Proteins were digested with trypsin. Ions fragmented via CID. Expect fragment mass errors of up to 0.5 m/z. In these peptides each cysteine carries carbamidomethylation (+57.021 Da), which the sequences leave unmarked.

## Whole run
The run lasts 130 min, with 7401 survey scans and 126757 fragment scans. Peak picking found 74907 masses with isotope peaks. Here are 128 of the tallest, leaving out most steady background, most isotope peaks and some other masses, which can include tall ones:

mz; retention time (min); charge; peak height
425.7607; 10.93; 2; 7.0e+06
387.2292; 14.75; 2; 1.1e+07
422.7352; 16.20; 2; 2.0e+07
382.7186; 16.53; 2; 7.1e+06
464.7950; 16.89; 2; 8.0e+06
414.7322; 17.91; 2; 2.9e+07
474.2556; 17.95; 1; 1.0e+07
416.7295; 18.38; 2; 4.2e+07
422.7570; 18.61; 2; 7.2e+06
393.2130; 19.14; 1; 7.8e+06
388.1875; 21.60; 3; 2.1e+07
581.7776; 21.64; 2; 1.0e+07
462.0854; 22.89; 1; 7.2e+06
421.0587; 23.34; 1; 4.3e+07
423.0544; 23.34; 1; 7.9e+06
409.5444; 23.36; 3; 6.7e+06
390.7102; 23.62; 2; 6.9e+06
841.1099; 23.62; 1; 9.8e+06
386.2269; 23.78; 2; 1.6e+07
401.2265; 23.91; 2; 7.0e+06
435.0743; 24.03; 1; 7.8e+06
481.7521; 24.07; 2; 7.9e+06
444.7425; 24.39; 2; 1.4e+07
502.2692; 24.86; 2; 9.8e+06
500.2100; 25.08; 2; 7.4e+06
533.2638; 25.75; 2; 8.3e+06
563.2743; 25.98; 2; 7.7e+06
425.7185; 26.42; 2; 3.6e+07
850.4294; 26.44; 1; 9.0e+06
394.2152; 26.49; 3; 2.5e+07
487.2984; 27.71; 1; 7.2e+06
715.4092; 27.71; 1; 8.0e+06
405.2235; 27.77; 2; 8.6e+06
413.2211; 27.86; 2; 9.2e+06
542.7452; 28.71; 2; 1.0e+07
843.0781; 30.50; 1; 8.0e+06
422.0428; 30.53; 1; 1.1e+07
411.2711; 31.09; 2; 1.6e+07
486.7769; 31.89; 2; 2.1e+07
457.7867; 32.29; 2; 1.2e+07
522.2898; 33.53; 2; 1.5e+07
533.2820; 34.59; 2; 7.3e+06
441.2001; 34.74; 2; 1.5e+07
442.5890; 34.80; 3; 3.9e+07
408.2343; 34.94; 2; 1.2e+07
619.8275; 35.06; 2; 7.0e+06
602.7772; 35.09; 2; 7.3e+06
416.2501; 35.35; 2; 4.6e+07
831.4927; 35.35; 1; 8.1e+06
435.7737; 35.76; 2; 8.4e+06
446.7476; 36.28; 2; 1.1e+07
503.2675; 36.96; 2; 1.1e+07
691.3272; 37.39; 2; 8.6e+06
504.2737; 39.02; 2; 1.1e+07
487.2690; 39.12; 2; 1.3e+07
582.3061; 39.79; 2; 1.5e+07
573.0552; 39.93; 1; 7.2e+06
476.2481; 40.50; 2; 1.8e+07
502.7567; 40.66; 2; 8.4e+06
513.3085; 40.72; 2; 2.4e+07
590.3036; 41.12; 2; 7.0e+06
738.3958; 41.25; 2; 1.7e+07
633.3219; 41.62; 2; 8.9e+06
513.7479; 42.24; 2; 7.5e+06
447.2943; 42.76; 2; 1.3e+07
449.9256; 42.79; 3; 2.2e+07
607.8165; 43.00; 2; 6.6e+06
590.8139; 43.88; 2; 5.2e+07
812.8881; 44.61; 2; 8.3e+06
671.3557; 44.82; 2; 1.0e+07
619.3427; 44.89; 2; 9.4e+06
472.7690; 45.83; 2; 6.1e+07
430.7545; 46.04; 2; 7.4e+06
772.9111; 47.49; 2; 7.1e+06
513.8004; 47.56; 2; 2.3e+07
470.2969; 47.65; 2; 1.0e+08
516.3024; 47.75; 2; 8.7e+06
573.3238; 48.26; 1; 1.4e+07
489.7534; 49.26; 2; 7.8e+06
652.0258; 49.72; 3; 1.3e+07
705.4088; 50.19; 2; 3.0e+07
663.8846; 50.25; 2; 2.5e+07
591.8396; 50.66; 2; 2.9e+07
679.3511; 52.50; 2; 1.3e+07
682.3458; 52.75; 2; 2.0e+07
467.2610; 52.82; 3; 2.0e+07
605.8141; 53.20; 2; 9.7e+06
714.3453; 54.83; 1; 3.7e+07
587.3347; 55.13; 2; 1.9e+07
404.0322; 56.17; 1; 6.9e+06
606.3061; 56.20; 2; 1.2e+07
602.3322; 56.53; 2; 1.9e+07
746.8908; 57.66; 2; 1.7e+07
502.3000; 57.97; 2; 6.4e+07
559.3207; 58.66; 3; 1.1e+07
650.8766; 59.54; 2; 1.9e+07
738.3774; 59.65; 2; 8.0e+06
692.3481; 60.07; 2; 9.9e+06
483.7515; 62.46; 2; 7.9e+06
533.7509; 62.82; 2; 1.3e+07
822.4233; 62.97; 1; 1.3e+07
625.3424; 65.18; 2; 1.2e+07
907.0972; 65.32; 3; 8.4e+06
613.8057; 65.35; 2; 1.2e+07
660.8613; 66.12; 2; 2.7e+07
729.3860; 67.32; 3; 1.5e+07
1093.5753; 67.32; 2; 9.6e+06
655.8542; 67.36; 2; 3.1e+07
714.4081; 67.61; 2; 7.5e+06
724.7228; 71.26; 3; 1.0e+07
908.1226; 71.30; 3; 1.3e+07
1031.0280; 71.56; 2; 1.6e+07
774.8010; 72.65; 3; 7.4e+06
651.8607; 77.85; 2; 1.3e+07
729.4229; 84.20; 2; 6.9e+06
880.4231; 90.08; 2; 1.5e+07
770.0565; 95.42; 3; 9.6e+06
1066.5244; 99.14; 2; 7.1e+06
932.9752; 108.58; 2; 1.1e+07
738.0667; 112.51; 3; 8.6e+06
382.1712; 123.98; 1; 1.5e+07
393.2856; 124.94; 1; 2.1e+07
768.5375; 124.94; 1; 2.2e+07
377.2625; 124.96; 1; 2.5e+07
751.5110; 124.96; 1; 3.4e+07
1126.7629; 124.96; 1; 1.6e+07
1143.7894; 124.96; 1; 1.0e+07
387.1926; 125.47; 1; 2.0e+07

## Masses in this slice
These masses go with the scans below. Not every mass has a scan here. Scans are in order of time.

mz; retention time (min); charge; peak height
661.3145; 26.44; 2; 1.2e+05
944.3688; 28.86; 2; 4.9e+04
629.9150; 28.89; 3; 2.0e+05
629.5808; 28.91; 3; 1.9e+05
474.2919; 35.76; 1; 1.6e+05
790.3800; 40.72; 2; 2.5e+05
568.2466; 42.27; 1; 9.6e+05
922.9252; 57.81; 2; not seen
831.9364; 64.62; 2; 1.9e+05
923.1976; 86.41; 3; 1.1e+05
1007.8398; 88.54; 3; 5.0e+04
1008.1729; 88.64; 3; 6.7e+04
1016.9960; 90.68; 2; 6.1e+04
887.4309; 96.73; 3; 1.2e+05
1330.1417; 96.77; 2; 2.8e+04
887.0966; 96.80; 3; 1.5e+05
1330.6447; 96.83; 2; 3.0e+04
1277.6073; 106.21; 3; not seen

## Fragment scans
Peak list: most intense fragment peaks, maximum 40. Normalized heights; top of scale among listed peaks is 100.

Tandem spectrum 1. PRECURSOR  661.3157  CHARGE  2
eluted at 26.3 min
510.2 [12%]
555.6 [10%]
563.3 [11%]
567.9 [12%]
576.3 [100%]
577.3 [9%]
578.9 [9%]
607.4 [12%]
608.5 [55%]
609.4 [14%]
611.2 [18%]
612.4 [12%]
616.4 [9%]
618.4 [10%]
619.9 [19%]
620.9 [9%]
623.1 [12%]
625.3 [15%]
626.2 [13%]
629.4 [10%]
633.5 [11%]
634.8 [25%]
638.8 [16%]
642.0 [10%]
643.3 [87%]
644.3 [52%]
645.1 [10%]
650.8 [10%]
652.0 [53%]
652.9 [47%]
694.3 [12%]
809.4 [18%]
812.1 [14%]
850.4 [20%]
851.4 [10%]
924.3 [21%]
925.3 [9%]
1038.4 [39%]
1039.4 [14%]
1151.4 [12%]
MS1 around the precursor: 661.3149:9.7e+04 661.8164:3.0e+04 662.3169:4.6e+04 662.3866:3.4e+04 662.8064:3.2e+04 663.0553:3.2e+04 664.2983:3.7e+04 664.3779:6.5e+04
Ranked matches: {"GILNDDSSTNSAK": "99%"}
What each peak is:
y11++	576.3
y6	607.4
b6-NH3	611.2
p-H2O++	652.0
y7	694.3
y8	809.4
y9	924.3
y9 13C	925.3
y10	1038.4
y10 13C	1039.4
y11	1151.4

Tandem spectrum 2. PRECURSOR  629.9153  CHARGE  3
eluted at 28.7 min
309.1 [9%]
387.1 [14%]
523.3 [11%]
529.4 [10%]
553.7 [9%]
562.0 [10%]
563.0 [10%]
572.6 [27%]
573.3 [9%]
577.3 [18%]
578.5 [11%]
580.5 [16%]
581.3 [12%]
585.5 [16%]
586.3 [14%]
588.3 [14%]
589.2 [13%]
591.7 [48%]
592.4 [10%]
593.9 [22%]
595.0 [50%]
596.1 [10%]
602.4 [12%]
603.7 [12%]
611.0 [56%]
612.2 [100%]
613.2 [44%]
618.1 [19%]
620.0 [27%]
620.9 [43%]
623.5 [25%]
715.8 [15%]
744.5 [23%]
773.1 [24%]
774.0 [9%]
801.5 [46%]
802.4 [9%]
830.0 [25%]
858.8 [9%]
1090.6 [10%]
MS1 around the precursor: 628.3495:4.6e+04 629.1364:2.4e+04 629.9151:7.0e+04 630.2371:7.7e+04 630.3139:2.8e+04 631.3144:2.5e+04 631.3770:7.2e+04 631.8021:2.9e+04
Ranked matches: {"GGGGGGGGCFSCGESGHFSR isolated at M+1": "90%"}
What each peak is:
y18+++	591.7
y19+++	611.0
y12++	715.8
y13++	744.5
y14++	773.1
y15++	801.5
y16++	830.0
y17++	858.8

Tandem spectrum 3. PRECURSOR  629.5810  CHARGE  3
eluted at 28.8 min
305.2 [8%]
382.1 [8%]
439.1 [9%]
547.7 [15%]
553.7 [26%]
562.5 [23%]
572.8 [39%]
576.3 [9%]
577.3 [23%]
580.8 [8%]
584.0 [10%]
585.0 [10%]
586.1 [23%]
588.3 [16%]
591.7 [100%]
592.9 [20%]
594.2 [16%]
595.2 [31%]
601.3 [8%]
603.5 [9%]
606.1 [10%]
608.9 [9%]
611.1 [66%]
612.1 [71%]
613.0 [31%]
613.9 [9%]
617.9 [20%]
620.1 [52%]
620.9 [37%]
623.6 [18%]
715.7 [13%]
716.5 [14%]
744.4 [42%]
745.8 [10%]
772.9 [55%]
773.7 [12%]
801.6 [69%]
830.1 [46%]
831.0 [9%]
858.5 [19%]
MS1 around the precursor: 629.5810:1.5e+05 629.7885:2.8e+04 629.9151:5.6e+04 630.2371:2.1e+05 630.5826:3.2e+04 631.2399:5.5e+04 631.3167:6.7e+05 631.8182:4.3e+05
Ranked matches: {"GGGGGGGGCFSCGESGHFSR": "90%"}
What each peak is:
b7-H2O	382.1
b8-H2O or y8++	439.1
y10++	562.5
y17+++	572.8
y18+++	591.7
y5	603.5
y12++	715.7
y13++	744.4
y14++	772.9
y15++	801.6
y16++	830.1
y17++	858.5

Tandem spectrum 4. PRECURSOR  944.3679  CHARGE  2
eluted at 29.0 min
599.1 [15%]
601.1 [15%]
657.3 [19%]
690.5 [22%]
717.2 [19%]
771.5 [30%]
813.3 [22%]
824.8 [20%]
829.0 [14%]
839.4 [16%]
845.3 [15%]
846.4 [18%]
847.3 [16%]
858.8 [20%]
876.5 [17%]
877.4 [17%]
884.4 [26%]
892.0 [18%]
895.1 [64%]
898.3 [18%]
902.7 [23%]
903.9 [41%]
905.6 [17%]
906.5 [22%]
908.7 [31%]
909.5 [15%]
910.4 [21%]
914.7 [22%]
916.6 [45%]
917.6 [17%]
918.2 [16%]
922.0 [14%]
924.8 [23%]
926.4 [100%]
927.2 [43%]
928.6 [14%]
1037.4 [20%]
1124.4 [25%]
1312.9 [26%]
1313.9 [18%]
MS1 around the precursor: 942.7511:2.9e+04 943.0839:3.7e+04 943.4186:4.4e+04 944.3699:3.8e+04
Ranked matches: {"GGGGGGGGCFSCGESGHFSR isolated at M+1": "55%"}
What each peak is:
b9-H2O	599.1
y6	690.5
y8	876.5

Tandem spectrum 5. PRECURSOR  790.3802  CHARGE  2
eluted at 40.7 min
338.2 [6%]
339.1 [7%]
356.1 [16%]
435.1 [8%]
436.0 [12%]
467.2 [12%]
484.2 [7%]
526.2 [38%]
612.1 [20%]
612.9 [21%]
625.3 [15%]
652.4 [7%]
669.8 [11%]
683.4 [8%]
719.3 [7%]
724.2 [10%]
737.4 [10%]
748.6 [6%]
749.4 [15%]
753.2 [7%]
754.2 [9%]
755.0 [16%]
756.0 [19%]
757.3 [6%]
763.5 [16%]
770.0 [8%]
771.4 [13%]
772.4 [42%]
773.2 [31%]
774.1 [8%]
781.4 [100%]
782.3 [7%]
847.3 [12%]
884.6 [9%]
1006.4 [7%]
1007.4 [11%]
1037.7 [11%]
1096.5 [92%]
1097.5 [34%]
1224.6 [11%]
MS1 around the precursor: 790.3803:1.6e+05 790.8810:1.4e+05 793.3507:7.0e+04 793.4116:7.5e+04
Ranked matches: {"QLNQPDCVVSTYR": "99%"}
What each peak is:
b3-NH3	339.1
b3	356.1
b4-NH3	467.2
b4	484.2
y4	526.2
y10++	612.9
y5	625.3
y11++	669.8
p-H2O++	781.4
y7	884.6
y9	1096.5
y9 13C	1097.5
y10	1224.6

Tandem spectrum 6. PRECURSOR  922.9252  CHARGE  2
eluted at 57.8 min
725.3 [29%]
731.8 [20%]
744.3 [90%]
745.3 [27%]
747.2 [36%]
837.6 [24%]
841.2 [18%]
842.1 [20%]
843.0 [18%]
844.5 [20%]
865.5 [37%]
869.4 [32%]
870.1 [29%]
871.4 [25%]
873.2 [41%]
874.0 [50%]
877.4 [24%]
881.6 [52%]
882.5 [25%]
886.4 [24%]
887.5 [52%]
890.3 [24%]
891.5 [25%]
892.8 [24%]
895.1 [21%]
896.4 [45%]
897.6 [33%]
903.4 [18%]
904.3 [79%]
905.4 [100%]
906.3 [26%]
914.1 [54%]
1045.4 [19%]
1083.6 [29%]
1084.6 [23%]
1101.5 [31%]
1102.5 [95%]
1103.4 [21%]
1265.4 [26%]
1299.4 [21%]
Ranked matches: {"FFLATYGDGEPTDNAAR": "90%"}
What each peak is:
b6-H2O	725.3
y7	744.3
y7 13C	745.3
y8	873.2
p-H2O++	914.1
y10	1045.4
b10	1101.5
y11	1102.5
y11 13C	1103.4
y12	1265.4

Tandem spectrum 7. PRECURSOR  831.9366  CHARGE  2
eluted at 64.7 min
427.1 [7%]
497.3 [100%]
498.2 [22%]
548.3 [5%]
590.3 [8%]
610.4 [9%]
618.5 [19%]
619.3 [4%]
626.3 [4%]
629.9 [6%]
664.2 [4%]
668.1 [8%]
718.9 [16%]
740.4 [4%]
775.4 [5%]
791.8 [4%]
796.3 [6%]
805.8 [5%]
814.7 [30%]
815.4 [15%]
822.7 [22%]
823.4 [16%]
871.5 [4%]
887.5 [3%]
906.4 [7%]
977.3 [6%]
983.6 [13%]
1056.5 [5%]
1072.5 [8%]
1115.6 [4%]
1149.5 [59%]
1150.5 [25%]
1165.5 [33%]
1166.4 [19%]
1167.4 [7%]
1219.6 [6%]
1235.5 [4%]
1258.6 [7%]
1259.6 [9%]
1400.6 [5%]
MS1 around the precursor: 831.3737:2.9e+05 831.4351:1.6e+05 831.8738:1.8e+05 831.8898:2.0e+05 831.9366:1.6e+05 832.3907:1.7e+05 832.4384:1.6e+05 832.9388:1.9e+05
Ranked matches: {"QFGAPLAAFQINQEK isolated at M+1": "35%", "QFGAPLAAFQLNQEK isolated at M+1": "35%"}
What each peak is, taking the likeliest candidate:
y11++	629.9
b7-NH3	668.1
p-H2O++	822.7
y7	906.4
y8	977.3

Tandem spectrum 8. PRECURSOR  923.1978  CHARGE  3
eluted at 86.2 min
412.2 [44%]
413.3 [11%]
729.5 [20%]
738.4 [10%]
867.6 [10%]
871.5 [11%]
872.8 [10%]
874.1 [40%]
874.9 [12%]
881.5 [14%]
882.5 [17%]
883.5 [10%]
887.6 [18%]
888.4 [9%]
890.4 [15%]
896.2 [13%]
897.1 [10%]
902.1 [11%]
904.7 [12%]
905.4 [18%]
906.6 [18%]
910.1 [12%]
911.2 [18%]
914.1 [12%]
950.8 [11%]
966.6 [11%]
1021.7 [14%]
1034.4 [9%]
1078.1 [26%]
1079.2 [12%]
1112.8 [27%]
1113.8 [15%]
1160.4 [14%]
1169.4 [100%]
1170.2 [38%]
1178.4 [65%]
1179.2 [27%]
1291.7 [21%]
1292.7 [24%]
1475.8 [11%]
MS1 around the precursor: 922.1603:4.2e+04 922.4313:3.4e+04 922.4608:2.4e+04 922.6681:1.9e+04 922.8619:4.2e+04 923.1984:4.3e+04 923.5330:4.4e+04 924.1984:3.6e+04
Ranked matches: {"LGVPTTIHSLGGAASLPDLVAALSLPPAK isolated at M+1": "90%"}
What each peak is:
y4	412.2
y4 13C	413.3
b16-H2O++	729.5
b16++	738.4
y9	867.6
y19++	874.1
b9	906.6
b20++	950.8
y10	966.6
b22++	1021.7
b23++	1078.1
b24-H2O++	1112.8
b25-H2O++	1169.4
b25++	1178.4
y13	1291.7
b16	1475.8

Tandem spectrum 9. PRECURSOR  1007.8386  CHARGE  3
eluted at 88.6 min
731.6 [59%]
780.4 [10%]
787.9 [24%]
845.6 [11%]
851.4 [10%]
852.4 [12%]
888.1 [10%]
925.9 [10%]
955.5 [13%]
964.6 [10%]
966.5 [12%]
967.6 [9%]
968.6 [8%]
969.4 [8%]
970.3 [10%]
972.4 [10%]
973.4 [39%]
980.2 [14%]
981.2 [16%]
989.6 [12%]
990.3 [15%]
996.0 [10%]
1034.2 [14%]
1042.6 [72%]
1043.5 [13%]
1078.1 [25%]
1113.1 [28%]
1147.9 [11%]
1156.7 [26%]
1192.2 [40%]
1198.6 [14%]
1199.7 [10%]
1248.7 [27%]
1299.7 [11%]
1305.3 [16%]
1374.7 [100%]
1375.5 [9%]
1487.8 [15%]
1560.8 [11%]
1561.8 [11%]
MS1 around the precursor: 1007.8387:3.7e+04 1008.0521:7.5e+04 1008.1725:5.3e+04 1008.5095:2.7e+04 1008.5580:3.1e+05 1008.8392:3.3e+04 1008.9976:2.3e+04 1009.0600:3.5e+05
Ranked matches: {"GLLEILASASEYAELPSRPGEEEYIER": "90%"}
What each peak is:
y12++	731.6
y13++	787.9
y14++	852.4
y15++	888.1
b10	955.5
y16++	969.4
y17++	1034.2
y19++	1113.1
y20++	1156.7
y21++	1192.2
y22++	1248.7
y23++	1305.3
b15	1560.8
b15 13C	1561.8

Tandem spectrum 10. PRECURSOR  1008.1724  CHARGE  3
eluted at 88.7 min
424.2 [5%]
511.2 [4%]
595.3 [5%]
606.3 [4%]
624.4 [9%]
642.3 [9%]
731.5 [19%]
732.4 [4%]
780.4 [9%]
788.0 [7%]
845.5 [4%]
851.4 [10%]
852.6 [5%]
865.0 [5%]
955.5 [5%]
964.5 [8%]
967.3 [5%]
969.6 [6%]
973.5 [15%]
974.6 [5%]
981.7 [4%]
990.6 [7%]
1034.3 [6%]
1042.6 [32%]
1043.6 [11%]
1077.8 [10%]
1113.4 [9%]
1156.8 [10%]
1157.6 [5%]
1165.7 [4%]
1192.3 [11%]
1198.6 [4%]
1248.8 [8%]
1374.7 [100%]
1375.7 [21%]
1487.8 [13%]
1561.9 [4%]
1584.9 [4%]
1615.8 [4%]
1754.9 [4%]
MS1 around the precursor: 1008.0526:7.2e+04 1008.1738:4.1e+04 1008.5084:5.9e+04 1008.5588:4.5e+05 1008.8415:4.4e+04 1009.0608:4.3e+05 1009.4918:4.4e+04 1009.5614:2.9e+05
Ranked matches: {"GLLEILASASEYAELPSRPGEEEYIER isolated at M+1": "90%"}
What each peak is:
b12++	624.4
y12++	731.5
y13++	788.0
b9-NH3	851.4
b10	955.5
y7	967.3
y16++	969.6
b19-H2O++	990.6
y17++	1034.3
y18++	1077.8
y19++	1113.4
y20++	1156.8
y21++	1192.3
y22++	1248.8

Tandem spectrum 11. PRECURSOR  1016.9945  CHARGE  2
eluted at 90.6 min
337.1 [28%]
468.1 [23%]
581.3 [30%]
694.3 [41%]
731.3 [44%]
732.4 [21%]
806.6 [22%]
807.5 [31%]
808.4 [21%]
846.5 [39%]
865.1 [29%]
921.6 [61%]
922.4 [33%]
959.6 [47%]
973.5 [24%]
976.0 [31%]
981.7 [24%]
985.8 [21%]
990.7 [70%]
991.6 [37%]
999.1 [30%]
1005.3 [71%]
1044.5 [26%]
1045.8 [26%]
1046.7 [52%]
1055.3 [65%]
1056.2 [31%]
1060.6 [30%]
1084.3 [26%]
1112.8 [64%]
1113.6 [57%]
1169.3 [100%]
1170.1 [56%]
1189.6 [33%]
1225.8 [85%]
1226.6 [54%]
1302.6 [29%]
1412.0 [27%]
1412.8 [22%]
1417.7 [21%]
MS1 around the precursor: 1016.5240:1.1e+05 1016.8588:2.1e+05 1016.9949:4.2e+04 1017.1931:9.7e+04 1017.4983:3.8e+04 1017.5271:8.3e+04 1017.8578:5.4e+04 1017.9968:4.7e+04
Ranked matches: {"ASMLEDNEVAEILNEISR": "90%"}
What each peak is:
y12++	694.3
y6	731.3
y6 13C	732.4
y8	973.5
y17++	981.7
y9	1044.5
b10	1060.6
b11	1189.6
b12	1302.6

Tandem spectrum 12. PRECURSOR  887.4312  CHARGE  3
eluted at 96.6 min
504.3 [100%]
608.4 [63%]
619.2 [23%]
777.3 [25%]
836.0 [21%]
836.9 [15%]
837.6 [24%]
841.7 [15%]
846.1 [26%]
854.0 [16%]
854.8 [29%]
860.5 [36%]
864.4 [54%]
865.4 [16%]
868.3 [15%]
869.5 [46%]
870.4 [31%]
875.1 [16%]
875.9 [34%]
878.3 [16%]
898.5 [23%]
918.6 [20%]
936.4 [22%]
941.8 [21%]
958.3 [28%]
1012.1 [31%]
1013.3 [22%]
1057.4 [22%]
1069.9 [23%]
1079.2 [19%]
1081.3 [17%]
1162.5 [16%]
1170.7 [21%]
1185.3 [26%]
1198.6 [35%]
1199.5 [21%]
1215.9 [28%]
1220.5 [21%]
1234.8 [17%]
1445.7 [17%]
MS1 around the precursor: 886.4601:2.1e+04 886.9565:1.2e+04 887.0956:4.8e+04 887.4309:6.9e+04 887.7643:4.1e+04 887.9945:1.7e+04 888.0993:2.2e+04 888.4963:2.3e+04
Ranked matches: {"DGFTTLDSVYVQLENLSSADPPYK isolated at M+1": "90%"}
What each peak is:
y4	504.3
y5	619.2
y7	777.3
y8	864.4
y8 13C	865.4
b16++	898.5
b9	936.4
b19-H2O++	1012.1
y21++	1170.7
b11	1198.6
b11 13C	1199.5
y11	1220.5

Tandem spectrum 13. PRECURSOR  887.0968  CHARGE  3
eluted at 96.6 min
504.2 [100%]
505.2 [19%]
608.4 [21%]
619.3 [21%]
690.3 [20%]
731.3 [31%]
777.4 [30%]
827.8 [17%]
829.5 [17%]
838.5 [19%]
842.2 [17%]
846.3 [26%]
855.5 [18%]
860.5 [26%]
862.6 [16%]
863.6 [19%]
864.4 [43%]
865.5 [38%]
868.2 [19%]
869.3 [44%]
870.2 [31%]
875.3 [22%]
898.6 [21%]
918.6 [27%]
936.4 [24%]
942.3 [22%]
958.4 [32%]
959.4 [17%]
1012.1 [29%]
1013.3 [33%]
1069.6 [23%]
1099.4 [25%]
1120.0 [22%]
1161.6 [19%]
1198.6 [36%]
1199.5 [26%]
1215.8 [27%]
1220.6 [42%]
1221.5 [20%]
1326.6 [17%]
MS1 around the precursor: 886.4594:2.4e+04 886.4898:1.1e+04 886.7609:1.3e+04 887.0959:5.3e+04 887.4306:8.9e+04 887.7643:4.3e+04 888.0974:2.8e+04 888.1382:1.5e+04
Ranked matches: {"DGFTTLDSVYVQLENLSSADPPYK": "99%"}
What each peak is:
y4	504.2
y4 13C	505.2
y5	619.3
y6	690.3
y13++	731.3
y7	777.4
b15++	842.2
y8-H2O	846.3
y15++	862.6
y8	864.4
b16++	898.6
b9	936.4
b17++	942.3
b19-H2O++	1012.1
y18++	1013.3
y19++ or b20-H2O++	1069.6
b10	1099.4
y20++	1120.0
y21-H2O++	1161.6
b11	1198.6
b11 13C	1199.5
y11	1220.6
y11 13C	1221.5
b12	1326.6

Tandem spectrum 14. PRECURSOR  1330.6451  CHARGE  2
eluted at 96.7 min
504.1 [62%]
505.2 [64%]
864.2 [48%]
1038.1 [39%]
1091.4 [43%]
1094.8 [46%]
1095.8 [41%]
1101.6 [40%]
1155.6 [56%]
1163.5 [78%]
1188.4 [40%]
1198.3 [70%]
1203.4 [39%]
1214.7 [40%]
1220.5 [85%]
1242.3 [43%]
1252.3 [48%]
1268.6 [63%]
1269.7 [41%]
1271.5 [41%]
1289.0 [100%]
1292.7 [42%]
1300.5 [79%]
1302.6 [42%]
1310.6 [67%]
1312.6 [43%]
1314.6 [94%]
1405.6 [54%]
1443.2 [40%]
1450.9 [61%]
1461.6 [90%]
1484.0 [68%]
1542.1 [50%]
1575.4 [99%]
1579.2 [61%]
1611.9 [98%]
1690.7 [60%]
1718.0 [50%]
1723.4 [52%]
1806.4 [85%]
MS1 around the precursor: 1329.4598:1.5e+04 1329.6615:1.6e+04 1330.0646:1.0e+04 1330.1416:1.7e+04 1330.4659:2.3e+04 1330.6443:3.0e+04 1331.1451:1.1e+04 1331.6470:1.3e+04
Ranked matches: {"DGFTTLDSVYVQLENLSSADPPYK isolated at M+1": "65%"}
What each peak is:
y4	504.1
y8	864.2
y10	1091.4
b11	1198.3
y11	1220.5
y13	1461.6

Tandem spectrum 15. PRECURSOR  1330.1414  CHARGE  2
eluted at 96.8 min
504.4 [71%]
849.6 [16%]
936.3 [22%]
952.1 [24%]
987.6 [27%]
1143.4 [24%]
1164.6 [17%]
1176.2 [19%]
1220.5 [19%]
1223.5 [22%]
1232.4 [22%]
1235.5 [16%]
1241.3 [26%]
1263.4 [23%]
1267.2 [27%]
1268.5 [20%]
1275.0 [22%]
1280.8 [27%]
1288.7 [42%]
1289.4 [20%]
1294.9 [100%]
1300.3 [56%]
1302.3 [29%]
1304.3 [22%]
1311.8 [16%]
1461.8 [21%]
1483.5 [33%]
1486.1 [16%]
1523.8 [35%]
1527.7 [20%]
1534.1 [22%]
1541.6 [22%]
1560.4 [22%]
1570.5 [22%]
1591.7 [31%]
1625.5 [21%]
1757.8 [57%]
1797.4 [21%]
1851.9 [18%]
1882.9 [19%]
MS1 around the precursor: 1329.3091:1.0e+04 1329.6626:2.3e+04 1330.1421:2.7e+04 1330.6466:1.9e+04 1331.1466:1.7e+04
Same neutral mass as scan 13, at another charge and at about the same time. Shared peaks include that scan's b9, y4 and y11.
Ranked matches: {"DGFTTLDSVYVQLENLSSADPPYK": "90%"}
What each peak is:
y4	504.4
b9	936.3
y11	1220.5
y13	1461.8
b17	1882.9

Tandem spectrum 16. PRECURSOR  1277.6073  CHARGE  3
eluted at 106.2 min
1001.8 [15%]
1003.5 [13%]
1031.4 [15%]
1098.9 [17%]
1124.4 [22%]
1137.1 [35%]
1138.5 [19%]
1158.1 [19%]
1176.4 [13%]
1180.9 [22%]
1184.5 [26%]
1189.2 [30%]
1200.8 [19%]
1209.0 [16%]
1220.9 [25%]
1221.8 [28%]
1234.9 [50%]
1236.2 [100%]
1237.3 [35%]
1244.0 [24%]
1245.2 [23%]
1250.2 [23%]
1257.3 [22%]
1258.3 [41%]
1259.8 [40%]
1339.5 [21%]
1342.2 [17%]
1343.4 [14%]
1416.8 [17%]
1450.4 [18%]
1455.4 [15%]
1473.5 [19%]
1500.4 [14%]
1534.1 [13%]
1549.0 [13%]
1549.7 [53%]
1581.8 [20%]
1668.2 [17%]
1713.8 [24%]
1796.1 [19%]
Ranked matches: {"QLPYLVGNIVEILEMNPEDEAEEDGANIDLDSQR isolated at M+2": "55%"}
What each peak is:
y18++	1001.8
y9	1031.4
y20++	1124.4
b21++	1184.5
y21++	1189.2
b28++	1549.0
b14	1581.8

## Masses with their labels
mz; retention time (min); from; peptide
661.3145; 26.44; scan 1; GILNDDSSTNSAK
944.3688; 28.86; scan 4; GGGGGGGGCFSCGESGHFSR isolated at M+1 (uncertain)
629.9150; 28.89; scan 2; GGGGGGGGCFSCGESGHFSR isolated at M+1
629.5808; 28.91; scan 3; GGGGGGGGCFSCGESGHFSR
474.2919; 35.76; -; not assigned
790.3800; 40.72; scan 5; QLNQPDCVVSTYR
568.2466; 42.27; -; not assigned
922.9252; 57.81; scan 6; FFLATYGDGEPTDNAAR
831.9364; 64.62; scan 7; QFGAPLAAFQINQEK isolated at M+1 (only a guess)
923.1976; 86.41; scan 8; LGVPTTIHSLGGAASLPDLVAALSLPPAK isolated at M+1
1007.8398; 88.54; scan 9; GLLEILASASEYAELPSRPGEEEYIER
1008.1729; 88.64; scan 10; GLLEILASASEYAELPSRPGEEEYIER isolated at M+1
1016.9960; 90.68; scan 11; ASMLEDNEVAEILNEISR
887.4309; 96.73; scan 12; DGFTTLDSVYVQLENLSSADPPYK isolated at M+1
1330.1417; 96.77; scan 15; DGFTTLDSVYVQLENLSSADPPYK
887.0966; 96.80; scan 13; DGFTTLDSVYVQLENLSSADPPYK
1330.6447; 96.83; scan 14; DGFTTLDSVYVQLENLSSADPPYK isolated at M+1 (uncertain)
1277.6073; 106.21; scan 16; QLPYLVGNIVEILEMNPEDEAEEDGANIDLDSQR isolated at M+2 (uncertain)